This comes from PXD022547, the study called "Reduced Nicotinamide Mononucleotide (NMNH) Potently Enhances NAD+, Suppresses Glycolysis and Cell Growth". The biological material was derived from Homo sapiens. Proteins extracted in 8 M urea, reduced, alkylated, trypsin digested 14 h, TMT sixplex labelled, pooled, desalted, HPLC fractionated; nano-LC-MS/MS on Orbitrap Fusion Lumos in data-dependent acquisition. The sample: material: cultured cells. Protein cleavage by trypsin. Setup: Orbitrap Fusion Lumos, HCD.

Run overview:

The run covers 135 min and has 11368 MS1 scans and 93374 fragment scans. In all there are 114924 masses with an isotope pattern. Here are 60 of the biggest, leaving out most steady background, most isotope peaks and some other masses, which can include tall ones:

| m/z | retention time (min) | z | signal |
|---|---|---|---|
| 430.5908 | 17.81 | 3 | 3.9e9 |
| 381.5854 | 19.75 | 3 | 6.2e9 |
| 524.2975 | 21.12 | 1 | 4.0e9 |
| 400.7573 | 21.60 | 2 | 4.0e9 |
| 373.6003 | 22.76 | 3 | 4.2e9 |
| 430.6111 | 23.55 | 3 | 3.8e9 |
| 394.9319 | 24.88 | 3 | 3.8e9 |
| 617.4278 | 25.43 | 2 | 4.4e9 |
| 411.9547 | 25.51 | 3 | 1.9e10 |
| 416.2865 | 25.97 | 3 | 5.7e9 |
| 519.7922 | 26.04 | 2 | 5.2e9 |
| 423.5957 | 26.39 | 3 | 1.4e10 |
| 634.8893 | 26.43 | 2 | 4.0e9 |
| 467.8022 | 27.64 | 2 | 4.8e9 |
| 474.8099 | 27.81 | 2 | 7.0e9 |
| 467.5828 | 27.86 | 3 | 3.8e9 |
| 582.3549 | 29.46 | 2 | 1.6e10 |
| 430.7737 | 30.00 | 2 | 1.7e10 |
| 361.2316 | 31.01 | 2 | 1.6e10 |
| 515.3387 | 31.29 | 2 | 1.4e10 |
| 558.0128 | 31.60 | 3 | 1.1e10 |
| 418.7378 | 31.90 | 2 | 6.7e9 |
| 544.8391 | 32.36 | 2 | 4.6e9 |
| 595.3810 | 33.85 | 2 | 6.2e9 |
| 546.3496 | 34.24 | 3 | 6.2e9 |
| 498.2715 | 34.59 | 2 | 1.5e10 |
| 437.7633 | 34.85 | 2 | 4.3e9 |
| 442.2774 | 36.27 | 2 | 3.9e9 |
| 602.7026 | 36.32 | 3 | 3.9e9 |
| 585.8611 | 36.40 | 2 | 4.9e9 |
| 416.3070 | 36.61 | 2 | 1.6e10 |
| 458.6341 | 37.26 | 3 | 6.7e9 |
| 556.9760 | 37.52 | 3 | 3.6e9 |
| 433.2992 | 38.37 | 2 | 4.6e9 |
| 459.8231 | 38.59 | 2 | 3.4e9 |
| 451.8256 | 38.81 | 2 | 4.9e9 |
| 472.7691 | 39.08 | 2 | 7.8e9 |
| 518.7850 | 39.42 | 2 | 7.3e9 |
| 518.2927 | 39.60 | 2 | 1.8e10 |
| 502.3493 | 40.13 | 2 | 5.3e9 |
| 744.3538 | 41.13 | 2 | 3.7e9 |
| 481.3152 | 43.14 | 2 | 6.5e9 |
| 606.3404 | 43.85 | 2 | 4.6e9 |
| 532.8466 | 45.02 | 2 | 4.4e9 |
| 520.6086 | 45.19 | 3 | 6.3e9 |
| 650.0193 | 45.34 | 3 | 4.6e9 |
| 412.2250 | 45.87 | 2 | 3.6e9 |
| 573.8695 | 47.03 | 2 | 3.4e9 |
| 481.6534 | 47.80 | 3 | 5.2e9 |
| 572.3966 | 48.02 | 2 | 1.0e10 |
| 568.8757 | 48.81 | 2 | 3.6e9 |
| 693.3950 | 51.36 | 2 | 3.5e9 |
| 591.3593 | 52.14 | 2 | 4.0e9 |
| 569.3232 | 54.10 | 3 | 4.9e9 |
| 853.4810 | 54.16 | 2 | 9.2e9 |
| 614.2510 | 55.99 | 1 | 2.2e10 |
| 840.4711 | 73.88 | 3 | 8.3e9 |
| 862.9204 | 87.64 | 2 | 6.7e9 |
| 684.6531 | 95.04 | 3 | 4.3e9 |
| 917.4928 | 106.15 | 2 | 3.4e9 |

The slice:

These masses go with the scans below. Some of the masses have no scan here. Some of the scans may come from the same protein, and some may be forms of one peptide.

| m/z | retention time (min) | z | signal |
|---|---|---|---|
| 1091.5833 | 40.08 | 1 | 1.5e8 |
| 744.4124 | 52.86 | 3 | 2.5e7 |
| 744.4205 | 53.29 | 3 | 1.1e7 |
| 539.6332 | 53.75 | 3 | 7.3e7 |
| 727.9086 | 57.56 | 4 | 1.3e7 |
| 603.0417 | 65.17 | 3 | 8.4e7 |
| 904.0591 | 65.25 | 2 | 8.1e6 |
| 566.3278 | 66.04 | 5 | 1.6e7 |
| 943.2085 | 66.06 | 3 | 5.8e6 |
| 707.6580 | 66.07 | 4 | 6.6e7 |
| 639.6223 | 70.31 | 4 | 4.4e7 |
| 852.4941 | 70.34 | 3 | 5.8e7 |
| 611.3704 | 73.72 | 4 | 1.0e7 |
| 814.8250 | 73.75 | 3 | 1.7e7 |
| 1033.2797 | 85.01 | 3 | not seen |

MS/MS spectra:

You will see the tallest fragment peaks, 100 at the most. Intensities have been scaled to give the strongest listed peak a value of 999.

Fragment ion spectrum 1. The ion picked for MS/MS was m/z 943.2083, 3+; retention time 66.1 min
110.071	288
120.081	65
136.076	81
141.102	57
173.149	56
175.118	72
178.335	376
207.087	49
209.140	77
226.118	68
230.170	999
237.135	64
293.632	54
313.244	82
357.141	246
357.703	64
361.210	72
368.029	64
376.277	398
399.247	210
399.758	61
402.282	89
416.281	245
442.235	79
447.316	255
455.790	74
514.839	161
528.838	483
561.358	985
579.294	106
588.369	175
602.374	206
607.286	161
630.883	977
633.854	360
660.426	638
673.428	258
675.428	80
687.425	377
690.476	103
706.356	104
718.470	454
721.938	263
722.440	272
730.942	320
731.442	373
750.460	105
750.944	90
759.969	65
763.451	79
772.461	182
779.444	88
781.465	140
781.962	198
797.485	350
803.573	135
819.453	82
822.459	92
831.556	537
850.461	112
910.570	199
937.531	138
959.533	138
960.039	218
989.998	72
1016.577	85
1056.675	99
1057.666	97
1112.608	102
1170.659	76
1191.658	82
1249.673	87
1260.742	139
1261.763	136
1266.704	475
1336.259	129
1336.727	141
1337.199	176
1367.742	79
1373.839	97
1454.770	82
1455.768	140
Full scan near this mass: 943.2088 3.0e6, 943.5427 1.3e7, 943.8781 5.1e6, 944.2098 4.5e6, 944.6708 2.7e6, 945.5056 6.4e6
Rank 1: [TMT6plex]-MK[TMT6plex]LPQFGISTPGSDLHVNAK[TMT6plex] (confident)
Source protein: Neuroblast differentiation-associated protein AHNAK (AHNAK, Q09666)
Peak identities: 376.277 is y1 | 447.316 is y2 | 561.358 is y3 | 660.426 is y4 | 797.485 is y5 | 399.247 is y5++ | 910.570 is y6 | 455.790 is y6++ | 1266.704 is y10 | 633.854 is y10++ | 1367.742 is y11 | 361.210 is b1 | 718.470 is b2 | 831.556 is b3 | 416.281 is b3++ | 1056.675 is b5 | 528.838 is b5++ | 602.374 is b6++ | 630.883 is b7++ | 1373.839 is b8 | 687.425 is b8++ | 730.942 is b9++ | 781.465 is b10++ | 959.533 is b14++ | 1249.673 is y10-NH3 | 721.938 is b9-H2O++ | 772.461 is b10-H2O++ | 690.476 is a2 | 937.531 is p-NH3+++ | 209.140 is int(HV-CO) | 226.118 is int(PQ) | 237.135 is int(HV) | 357.141 is int(PGSD) | 607.286 is int(PGSDLH) | 110.071 is immonium H | 120.081 is immonium F | 230.170 is whole tag | 722.440 is b9-H2O++ M+1 | 731.442 is b9++ M+1 | 781.962 is b10++ M+1 | 960.039 is b14++ M+1

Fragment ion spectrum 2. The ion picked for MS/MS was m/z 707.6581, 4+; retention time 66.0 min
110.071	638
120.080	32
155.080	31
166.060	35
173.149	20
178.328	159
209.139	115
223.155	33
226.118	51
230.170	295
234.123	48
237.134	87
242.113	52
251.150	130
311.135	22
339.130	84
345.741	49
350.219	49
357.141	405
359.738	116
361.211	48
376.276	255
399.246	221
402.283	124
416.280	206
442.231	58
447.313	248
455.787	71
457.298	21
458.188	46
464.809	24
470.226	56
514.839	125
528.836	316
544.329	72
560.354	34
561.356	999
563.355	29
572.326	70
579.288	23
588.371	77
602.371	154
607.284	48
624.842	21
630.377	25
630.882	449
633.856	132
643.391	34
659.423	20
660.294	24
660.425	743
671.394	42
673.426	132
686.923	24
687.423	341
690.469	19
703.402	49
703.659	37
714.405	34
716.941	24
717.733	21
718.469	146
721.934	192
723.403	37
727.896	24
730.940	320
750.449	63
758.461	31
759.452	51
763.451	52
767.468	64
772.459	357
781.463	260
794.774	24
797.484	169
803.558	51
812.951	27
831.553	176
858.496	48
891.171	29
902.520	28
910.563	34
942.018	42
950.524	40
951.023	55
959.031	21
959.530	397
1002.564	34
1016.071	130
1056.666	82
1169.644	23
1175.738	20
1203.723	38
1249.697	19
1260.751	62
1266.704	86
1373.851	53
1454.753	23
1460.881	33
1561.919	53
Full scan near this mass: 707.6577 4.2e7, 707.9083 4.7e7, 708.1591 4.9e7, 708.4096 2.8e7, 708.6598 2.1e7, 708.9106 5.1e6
The same neutral mass as scan 1, at another charge and at about the same time. Shared peaks include that scan's y3, y4, y5, y5++, y6, y6++, y10 and y10++.
Rank 1: [TMT6plex]-MK[TMT6plex]LPQFGISTPGSDLHVNAK[TMT6plex] (confident)
Source protein: Neuroblast differentiation-associated protein AHNAK (AHNAK, Q09666)
Peak identities: 376.276 is y1 | 447.313 is y2 | 561.356 is y3 | 660.425 is y4 | 797.484 is y5 | 399.246 is y5++ | 910.563 is y6 | 455.787 is y6++ | 1169.644 is y9 | 1266.704 is y10 | 633.856 is y10++ | 727.896 is y12++ | 812.951 is y14++ | 361.211 is b1 | 718.469 is b2 | 359.738 is b2++ | 831.553 is b3 | 416.280 is b3++ | 464.809 is b4++ | 1056.666 is b5 | 528.836 is b5++ | 1203.723 is b6 | 602.371 is b6++ | 1260.751 is b7 | 630.882 is b7++ | 1373.851 is b8 | 687.423 is b8++ | 1460.881 is b9 | 730.940 is b9++ | 1561.919 is b10 | 781.463 is b10++ | 858.496 is b12++ | 959.530 is b14++ | 1016.071 is b15++ | 723.403 is b16+++ | 544.329 is y3-NH3 | 721.934 is b9-H2O++ | 772.459 is b10-H2O++ | 951.023 is b14-NH3++ | 690.469 is a2 | 803.558 is a3 | 1175.738 is a6 | 703.402 is p-NH3++++ | 155.080 is int(PG) | 209.139 is int(HV-CO) | 223.155 is int(LH-CO) | 226.118 is int(PQ) | 237.134 is int(HV) | 242.113 is int(PGS) | 251.150 is int(LH) | 350.219 is int(LHV) | 357.141 is int(PGSD) | 470.226 is int(PGSDL) | 607.284 is int(PGSDLH) | 110.071 is immonium H | 120.080 is immonium F | 230.170 is whole tag | 703.659 is p-NH3++++ M+1

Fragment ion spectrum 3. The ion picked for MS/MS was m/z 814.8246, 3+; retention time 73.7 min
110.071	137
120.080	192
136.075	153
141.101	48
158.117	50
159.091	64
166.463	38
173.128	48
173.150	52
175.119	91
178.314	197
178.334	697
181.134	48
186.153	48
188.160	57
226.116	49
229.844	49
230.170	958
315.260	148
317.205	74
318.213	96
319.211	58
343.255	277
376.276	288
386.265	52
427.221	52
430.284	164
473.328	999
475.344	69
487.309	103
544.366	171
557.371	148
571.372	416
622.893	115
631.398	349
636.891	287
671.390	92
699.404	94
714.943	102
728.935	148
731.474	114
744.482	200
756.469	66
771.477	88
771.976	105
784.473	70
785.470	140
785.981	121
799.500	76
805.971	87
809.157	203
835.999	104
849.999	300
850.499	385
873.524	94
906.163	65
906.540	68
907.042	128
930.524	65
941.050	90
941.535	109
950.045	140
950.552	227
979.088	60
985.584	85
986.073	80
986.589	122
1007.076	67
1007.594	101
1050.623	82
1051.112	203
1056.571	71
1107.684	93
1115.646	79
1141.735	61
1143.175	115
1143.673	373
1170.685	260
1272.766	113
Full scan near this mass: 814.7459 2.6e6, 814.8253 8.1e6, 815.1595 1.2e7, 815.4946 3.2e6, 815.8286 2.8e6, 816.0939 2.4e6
Rank 1: [TMT6plex]-LSGPSLK[TMT6plex]MPSLEISAPK[TMT6plex] (confident)
Source protein: Neuroblast differentiation-associated protein AHNAK (AHNAK, Q09666)
Peak identities: 376.276 is y1 | 473.328 is y2 | 544.366 is y3 | 631.398 is y4 | 744.482 is y5 | 873.524 is y6 | 1170.685 is y9 | 1050.623 is y16++ | 343.255 is b1 | 430.284 is b2 | 487.309 is b3 | 671.390 is b5 | 784.473 is b6 | 1141.735 is b7 | 571.372 is b7++ | 1272.766 is b8 | 636.891 is b8++ | 728.935 is b10++ | 785.470 is b11++ | 849.999 is b12++ | 906.540 is b13++ | 950.045 is b14++ | 985.584 is b15++ | 941.050 is b14-H2O++ | 941.535 is b14-NH3++ | 315.260 is a1 | 809.157 is p-NH3+++ | 427.221 is int(PSLE) | 230.170 is whole tag | 850.499 is b12++ M+1 | 907.042 is b13++ M+1 | 950.552 is b14++ M+1

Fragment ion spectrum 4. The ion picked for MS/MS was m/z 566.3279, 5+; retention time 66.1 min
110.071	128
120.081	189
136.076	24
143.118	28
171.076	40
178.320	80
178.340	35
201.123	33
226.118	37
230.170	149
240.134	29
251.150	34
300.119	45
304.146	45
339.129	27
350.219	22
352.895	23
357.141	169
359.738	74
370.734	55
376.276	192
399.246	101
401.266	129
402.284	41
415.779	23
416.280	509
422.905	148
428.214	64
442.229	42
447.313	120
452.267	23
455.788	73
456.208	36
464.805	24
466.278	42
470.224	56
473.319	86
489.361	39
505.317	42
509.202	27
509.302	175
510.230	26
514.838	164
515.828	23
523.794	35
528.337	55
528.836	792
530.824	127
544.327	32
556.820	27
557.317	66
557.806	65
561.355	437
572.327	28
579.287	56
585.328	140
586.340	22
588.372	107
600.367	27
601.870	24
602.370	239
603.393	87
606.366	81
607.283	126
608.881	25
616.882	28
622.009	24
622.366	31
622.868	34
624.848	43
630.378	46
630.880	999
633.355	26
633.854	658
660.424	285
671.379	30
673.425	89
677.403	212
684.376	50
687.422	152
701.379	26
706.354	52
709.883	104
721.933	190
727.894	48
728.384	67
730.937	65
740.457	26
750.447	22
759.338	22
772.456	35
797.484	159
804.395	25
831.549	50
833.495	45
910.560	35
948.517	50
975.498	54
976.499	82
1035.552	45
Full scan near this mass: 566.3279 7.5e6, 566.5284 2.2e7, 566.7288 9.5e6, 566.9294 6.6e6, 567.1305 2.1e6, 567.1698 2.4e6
The same neutral mass as scan 1, at another charge and at about the same time. Shared peaks include scan 1's y2, y3, y4, y5, y5++, y6, y6++ and y10++.
Rank 1: [TMT6plex]-MK[TMT6plex]LPQFGISTPGSDLHVNAK[TMT6plex] (confident)
Source protein: Neuroblast differentiation-associated protein AHNAK (AHNAK, Q09666)
Peak identities: 376.276 is y1 | 447.313 is y2 | 561.355 is y3 | 660.424 is y4 | 797.484 is y5 | 399.246 is y5++ | 910.560 is y6 | 455.788 is y6++ | 556.820 is y8++ | 585.328 is y9++ | 633.854 is y10++ | 422.905 is y10+++ | 684.376 is y11++ | 727.894 is y12++ | 359.738 is b2++ | 831.549 is b3 | 416.280 is b3++ | 464.805 is b4++ | 528.836 is b5++ | 602.370 is b6++ | 630.880 is b7++ | 687.422 is b8++ | 730.937 is b9++ | 544.327 is y3-NH3 | 624.848 is y10-H2O++ | 622.366 is b7-NH3++ | 721.933 is b9-H2O++ | 772.456 is b10-H2O++ | 201.123 is int(IS) | 226.118 is int(PQ) | 251.150 is int(LH) | 350.219 is int(LHV) | 357.141 is int(PGSD) | 470.224 is int(PGSDL) | 607.283 is int(PGSDLH) | 110.071 is immonium H | 120.081 is immonium F | 230.170 is whole tag | 622.868 is b7-NH3++ M+1

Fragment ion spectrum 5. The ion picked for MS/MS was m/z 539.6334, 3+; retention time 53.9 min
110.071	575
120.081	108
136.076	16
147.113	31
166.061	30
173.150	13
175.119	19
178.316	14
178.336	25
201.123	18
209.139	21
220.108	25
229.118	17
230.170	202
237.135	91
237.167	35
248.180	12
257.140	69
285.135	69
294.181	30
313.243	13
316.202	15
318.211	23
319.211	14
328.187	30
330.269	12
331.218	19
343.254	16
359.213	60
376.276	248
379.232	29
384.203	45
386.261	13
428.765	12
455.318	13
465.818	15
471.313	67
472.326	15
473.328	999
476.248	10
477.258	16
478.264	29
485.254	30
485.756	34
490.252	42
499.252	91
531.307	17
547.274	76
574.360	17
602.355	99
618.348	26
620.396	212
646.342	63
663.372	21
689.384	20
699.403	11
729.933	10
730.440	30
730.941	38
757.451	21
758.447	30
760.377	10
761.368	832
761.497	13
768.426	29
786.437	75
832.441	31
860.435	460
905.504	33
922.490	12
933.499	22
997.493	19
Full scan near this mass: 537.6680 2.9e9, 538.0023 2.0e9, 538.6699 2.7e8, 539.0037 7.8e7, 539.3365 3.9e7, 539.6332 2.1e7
Rank 1: [TMT6plex]-EMGVDVHFPK[TMT6plex] (confident)
Source protein: Neuroblast differentiation-associated protein AHNAK (AHNAK, Q09666)
Peak identities: 376.276 is y1 | 473.328 is y2 | 237.167 is y2++ | 620.396 is y3 | 757.451 is y4 | 379.232 is y4++ | 428.765 is y5++ | 359.213 is b1 | 490.252 is b2 | 547.274 is b3 | 646.342 is b4 | 761.368 is b5 | 860.435 is b6 | 997.493 is b7 | 499.252 is b7++ | 455.318 is y2-H2O | 331.218 is a1 | 618.348 is a4 | 832.441 is a6 | 209.139 is int(VH-CO) | 237.135 is int(VH) | 257.140 is int(HF-CO) | 285.135 is int(HF) | 384.203 is int(VHF) | 110.071 is immonium H | 120.081 is immonium F | 230.170 is whole tag

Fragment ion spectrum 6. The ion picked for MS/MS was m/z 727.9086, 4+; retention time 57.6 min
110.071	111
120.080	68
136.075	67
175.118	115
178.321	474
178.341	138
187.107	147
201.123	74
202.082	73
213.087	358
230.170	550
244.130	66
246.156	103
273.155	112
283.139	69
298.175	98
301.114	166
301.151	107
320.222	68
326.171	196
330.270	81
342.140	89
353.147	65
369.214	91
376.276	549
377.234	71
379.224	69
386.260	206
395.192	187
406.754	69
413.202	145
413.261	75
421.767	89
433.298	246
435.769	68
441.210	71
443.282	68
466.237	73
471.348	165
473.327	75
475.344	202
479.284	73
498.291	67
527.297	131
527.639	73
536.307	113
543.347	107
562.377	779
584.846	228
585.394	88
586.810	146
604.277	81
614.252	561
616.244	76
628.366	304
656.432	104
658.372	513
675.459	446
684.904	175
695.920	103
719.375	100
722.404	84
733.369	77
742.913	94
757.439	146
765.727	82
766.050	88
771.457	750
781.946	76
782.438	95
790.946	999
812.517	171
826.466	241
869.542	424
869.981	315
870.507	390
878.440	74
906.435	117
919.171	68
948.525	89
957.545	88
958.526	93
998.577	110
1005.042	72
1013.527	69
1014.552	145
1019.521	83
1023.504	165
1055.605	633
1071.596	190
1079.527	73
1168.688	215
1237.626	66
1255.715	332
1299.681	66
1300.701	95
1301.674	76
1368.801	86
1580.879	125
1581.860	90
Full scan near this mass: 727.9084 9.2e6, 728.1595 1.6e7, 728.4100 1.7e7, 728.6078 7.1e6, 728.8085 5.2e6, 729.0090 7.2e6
Rank 1: IK[TMT6plex]GGADVSGGVSAPDISLGEGHLSVK[TMT6plex] (confident)
Source protein: Neuroblast differentiation-associated protein AHNAK (AHNAK, Q09666)
Peak identities: 376.276 is y1 | 475.344 is y2 | 562.377 is y3 | 675.459 is y4 | 812.517 is y5 | 869.542 is y6 | 998.577 is y7 | 1055.605 is y8 | 1168.688 is y9 | 584.846 is y9++ | 1255.715 is y10 | 628.366 is y10++ | 1368.801 is y11 | 684.904 is y11++ | 1580.879 is y13 | 790.946 is y13++ | 527.639 is y13+++ | 826.466 is y14++ | 869.981 is y15++ | 471.348 is b2 | 585.394 is b4 | 656.432 is b5 | 771.457 is b6 | 870.507 is b7 | 435.769 is b7++ | 957.545 is b8 | 479.284 is b8++ | 1071.596 is b10 | 536.307 is b10++ | 781.946 is y13-H2O++ | 782.438 is y13-NH3++ | 527.297 is b10-H2O++ | 187.107 is int(VS) | 201.123 is int(IS) | 202.082 is int(SGG) | 213.087 is int(PD) | 244.130 is int(VSG) | 301.114 is int(GGAD) | 301.151 is int(VSGG) | 326.171 is int(PDI) | 413.202 is int(PDIS) | 543.347 is int(K[TMT6plex]GGA) | 110.071 is immonium H | 230.170 is whole tag

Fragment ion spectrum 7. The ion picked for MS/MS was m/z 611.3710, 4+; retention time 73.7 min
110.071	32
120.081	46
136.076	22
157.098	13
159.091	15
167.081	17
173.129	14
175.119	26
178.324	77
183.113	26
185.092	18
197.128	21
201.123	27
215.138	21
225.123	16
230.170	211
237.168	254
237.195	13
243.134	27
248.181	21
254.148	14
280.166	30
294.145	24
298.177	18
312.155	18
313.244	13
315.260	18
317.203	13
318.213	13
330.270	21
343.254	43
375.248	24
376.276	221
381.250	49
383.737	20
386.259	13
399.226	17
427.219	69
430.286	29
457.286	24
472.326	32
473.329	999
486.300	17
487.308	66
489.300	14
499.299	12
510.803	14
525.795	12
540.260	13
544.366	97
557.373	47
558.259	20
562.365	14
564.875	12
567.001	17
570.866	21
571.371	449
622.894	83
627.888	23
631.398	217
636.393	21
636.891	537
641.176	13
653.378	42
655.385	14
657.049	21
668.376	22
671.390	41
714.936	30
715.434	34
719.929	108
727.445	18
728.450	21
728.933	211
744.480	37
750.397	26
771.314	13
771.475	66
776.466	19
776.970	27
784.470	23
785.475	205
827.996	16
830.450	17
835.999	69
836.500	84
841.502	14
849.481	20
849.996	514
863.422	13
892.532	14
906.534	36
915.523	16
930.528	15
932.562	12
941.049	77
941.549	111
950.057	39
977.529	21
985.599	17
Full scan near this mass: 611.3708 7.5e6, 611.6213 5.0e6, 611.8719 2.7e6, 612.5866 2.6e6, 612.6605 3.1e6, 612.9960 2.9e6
The same neutral mass as scan 3, at another charge and at about the same time. Recurring here: that scan's b12++, b13++, b14++, y1, y2, y3, y4 and y5.
Rank 1: [TMT6plex]-LSGPSLK[TMT6plex]MPSLEISAPK[TMT6plex] (confident)
Source protein: Neuroblast differentiation-associated protein AHNAK (AHNAK, Q09666)
Peak identities: 376.276 is y1 | 473.329 is y2 | 237.168 is y2++ | 544.366 is y3 | 631.398 is y4 | 744.480 is y5 | 343.254 is b1 | 430.286 is b2 | 487.308 is b3 | 671.390 is b5 | 784.470 is b6 | 571.371 is b7++ | 636.891 is b8++ | 728.933 is b10++ | 785.475 is b11++ | 849.996 is b12++ | 906.534 is b13++ | 950.057 is b14++ | 653.378 is b5-H2O | 562.365 is b7-H2O++ | 627.888 is b8-H2O++ | 719.929 is b10-H2O++ | 776.466 is b11-H2O++ | 941.049 is b14-H2O++ | 941.549 is b14-NH3++ | 315.260 is a1 | 157.098 is int(PS-CO) | 167.081 is int(PS-H2O) | 173.129 is int(SL-CO) | 183.113 is int(SL-H2O) | 185.092 is int(PS) | 201.123 is int(SL) | 215.138 is int(LE-CO) | 225.123 is int(LE-H2O) | 243.134 is int(LE) | 280.166 is int(PSL-H2O) | 298.177 is int(PSL) | 427.219 is int(PSLE) | 230.170 is whole tag | 776.970 is b11-H2O++ M+1

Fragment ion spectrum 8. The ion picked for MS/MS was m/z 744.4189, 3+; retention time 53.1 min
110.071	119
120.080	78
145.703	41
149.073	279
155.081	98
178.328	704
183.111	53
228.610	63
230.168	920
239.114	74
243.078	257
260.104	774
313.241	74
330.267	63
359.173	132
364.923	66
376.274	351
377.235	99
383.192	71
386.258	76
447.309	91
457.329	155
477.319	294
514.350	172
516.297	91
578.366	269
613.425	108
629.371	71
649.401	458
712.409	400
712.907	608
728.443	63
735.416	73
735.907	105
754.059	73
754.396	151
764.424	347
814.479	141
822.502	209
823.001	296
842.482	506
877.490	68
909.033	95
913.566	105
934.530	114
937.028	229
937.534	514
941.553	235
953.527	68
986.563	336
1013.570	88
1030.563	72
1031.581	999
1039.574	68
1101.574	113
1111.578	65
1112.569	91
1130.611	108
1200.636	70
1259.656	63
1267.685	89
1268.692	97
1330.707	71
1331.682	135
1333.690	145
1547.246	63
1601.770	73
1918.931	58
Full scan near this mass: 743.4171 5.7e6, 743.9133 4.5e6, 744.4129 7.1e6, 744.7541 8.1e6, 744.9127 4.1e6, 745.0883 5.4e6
Rank 1: MQVGGDGVK[TMT6plex]VPGIDATTK[TMT6plex] (confident)
Source protein: Neuroblast differentiation-associated protein AHNAK (AHNAK, Q09666)
Peak identities: 376.274 is y1 | 477.319 is y2 | 578.366 is y3 | 649.401 is y4 | 764.424 is y5 | 934.530 is y7 | 1031.581 is y8 | 516.297 is y8++ | 822.502 is y12++ | 937.028 is y15++ | 986.563 is y16++ | 260.104 is b2 | 359.173 is b3 | 1101.574 is b9 | 1200.636 is b10 | 1013.570 is y8-H2O | 243.078 is b2-NH3 | 383.192 is int(PGID) | 514.350 is int(GVK[TMT6plex]) | 230.168 is whole tag | 823.001 is y12++ M+1

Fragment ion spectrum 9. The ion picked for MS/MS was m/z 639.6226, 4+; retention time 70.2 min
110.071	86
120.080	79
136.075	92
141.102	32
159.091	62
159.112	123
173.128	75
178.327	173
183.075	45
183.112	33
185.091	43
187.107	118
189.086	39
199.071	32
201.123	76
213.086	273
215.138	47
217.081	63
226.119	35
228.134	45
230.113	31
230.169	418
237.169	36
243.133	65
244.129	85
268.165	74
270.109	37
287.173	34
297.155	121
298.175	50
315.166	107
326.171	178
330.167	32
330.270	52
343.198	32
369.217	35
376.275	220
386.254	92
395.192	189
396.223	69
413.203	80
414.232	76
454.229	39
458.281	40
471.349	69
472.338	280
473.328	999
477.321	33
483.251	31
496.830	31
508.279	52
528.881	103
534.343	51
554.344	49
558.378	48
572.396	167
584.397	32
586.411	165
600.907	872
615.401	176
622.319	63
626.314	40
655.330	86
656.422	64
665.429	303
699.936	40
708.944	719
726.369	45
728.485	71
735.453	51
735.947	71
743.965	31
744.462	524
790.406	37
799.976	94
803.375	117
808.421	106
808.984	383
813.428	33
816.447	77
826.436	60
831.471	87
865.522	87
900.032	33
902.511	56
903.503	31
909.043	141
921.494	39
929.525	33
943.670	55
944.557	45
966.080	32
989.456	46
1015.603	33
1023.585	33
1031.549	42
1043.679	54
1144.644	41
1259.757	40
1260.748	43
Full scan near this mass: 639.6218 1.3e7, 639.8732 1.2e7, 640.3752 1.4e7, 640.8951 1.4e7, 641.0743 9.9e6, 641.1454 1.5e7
Rank 1: VSVGAPDLSLEASEGSIK[TMT6plex]LPK[TMT6plex] (confident)
Source protein: Neuroblast differentiation-associated protein AHNAK (AHNAK, Q09666)
Peak identities: 376.275 is y1 | 473.328 is y2 | 237.169 is y2++ | 586.411 is y3 | 943.670 is y4 | 472.338 is y4++ | 528.881 is y5++ | 572.396 is y6++ | 600.907 is y7++ | 665.429 is y8++ | 708.944 is y9++ | 744.462 is y10++ | 808.984 is y11++ | 865.522 is y12++ | 909.043 is y13++ | 187.107 is b2 | 343.198 is b4 | 414.232 is b5 | 626.314 is b7 | 826.436 is b9 | 656.422 is y8-H2O++ | 699.936 is y9-H2O++ | 735.453 is y10-H2O++ | 735.947 is y10-NH3++ | 799.976 is y11-H2O++ | 900.032 is y13-H2O++ | 268.165 is b3-H2O | 396.223 is b5-H2O | 808.421 is b9-H2O | 159.112 is a2 | 173.128 is int(LS-CO) | 183.112 is int(LS-H2O) | 185.091 is int(PD-CO) | 189.086 is int(SE-CO) | 199.071 is int(SE-H2O) | 201.123 is int(LS) | 213.086 is int(PD) | 215.138 is int(LE-CO) | 217.081 is int(SE) | 226.119 is int(GAP) | 228.134 is int(VGA) | 243.133 is int(LE) | 244.129 is int(SVG) | 315.166 is int(SVGA) | 326.171 is int(PDL) | 330.167 is int(SLE) | 413.203 is int(PDLS) | 471.349 is int(IK[TMT6plex]) | 558.378 is int(SIK[TMT6plex]) | 615.401 is int(GSIK[TMT6plex]) | 655.330 is int(PDLSLE) | 230.169 is whole tag

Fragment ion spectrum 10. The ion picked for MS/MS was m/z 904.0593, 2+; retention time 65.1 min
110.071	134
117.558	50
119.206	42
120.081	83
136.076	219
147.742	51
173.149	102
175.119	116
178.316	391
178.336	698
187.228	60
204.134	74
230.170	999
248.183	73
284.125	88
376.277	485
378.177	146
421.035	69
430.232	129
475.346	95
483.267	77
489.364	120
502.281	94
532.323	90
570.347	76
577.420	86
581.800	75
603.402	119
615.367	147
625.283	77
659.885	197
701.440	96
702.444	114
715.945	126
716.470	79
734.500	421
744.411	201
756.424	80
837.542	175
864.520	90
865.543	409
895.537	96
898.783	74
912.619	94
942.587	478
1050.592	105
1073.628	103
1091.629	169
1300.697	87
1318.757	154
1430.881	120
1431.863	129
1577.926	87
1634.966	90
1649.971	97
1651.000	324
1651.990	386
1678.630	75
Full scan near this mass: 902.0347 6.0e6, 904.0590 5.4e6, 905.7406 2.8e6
Rank 1: [TMT6plex]-FK[TMT6plex]MPEINIK[TMT6plex] (confident)
Source protein: Neuroblast differentiation-associated protein AHNAK (AHNAK, Q09666)
Peak identities: 376.277 is y1 | 489.364 is y2 | 603.402 is y3 | 942.587 is y6 | 1073.628 is y7 | 1430.881 is y8 | 715.945 is y8++ | 734.500 is b2 | 865.543 is b3 | 1091.629 is b5 | 1318.757 is b7 | 659.885 is b7++ | 1431.863 is b8 | 837.542 is a3 | 895.537 is p-NH3++ | 120.081 is immonium F | 230.170 is whole tag

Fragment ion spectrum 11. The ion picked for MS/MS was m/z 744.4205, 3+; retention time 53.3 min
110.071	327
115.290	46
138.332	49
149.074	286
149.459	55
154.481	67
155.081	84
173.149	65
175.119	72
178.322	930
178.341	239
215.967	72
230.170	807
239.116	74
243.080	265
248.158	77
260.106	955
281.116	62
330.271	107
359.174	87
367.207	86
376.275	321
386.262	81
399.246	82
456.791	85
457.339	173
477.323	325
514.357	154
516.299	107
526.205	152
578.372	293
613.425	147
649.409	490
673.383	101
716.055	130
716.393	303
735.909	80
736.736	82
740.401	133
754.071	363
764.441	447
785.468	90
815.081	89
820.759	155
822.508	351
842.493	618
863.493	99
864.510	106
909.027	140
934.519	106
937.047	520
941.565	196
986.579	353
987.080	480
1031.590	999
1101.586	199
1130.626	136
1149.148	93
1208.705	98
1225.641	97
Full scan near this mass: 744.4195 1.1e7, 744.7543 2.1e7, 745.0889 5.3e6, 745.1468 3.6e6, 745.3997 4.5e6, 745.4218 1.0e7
Same precursor as scan 8 and at about the same time. Shared peaks include that scan's y3, y4, y5, y8, y8++, y12++, y15++ and y16++.
Rank 1: MQVGGDGVK[TMT6plex]VPGIDATTK[TMT6plex] (confident)
Source protein: Neuroblast differentiation-associated protein AHNAK (AHNAK, Q09666)
Peak identities: 376.275 is y1 | 477.323 is y2 | 578.372 is y3 | 649.409 is y4 | 764.441 is y5 | 1031.590 is y8 | 516.299 is y8++ | 822.508 is y12++ | 937.047 is y15++ | 986.579 is y16++ | 260.106 is b2 | 359.174 is b3 | 1101.586 is b9 | 243.080 is b2-NH3 | 155.081 is int(PG) | 514.357 is int(GVK[TMT6plex]) | 613.425 is int(GVK[TMT6plex]V) | 230.170 is whole tag | 987.080 is y16++ M+1

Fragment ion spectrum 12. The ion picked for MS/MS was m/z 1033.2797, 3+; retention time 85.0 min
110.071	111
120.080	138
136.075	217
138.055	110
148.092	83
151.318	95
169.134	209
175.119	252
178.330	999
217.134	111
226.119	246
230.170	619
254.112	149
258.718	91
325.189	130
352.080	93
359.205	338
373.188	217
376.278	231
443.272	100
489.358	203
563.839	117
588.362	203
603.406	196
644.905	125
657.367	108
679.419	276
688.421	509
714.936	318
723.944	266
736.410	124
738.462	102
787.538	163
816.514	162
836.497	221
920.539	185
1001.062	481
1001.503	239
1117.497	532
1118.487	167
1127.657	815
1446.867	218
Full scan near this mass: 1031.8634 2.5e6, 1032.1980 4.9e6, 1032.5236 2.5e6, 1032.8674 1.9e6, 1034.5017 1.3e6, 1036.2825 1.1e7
Rank 1: [TMT6plex]-VK[TMT6plex]TPSFGISAPQVSIPDVNVNLK[TMT6plex] (confident)
Source protein: Neuroblast differentiation-associated protein AHNAK (AHNAK, Q09666)
Peak identities: 376.278 is y1 | 489.358 is y2 | 603.406 is y3 | 816.514 is y5 | 1127.657 is y8 | 787.538 is b3 | 588.362 is b7++ | 644.905 is b8++ | 688.421 is b9++ | 1446.867 is b10 | 723.944 is b10++ | 836.497 is b12++ | 679.419 is b9-H2O++ | 714.936 is b10-H2O++ | 920.539 is b14-H2O++ | 226.119 is int(PQ) | 325.189 is int(PQV) | 120.080 is immonium F | 230.170 is whole tag

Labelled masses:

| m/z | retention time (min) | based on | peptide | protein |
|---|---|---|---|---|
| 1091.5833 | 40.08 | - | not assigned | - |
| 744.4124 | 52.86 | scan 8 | MQVGGDGVK[TMT6plex]VPGIDATTK[TMT6plex] | AHNAK |
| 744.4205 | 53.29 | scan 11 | MQVGGDGVK[TMT6plex]VPGIDATTK[TMT6plex] | AHNAK |
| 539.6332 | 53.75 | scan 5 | [TMT6plex]-EMGVDVHFPK[TMT6plex] | AHNAK |
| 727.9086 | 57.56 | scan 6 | IK[TMT6plex]GGADVSGGVSAPDISLGEGHLSVK[TMT6plex] | AHNAK |
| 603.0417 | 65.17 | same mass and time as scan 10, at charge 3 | [TMT6plex]-FK[TMT6plex]MPEINIK[TMT6plex] | AHNAK |
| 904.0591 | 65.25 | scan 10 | [TMT6plex]-FK[TMT6plex]MPEINIK[TMT6plex] | AHNAK |
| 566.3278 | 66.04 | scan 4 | [TMT6plex]-MK[TMT6plex]LPQFGISTPGSDLHVNAK[TMT6plex] | AHNAK |
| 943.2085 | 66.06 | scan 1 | [TMT6plex]-MK[TMT6plex]LPQFGISTPGSDLHVNAK[TMT6plex] | AHNAK |
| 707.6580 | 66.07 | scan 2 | [TMT6plex]-MK[TMT6plex]LPQFGISTPGSDLHVNAK[TMT6plex] | AHNAK |
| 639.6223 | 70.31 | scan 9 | VSVGAPDLSLEASEGSIK[TMT6plex]LPK[TMT6plex] | AHNAK |
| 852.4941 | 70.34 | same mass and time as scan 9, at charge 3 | VSVGAPDLSLEASEGSIK[TMT6plex]LPK[TMT6plex] | AHNAK |
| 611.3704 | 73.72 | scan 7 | [TMT6plex]-LSGPSLK[TMT6plex]MPSLEISAPK[TMT6plex] | AHNAK |
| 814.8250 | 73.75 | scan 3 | [TMT6plex]-LSGPSLK[TMT6plex]MPSLEISAPK[TMT6plex] | AHNAK |
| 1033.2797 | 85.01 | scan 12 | [TMT6plex]-VK[TMT6plex]TPSFGISAPQVSIPDVNVNLK[TMT6plex] | AHNAK |

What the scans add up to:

- Scans 1, 2, 3, 4, 5, 6, 7, 8, 9, 10, 11 and 12: 8 peptides of Neuroblast differentiation-associated protein AHNAK (AHNAK, Q09666). These scans cover residues 4837-4845, 4899-4915, 5182-5204, 5338-5355, 5385-5425, 5566-5591 and 5677-5686 of its 5890 residues.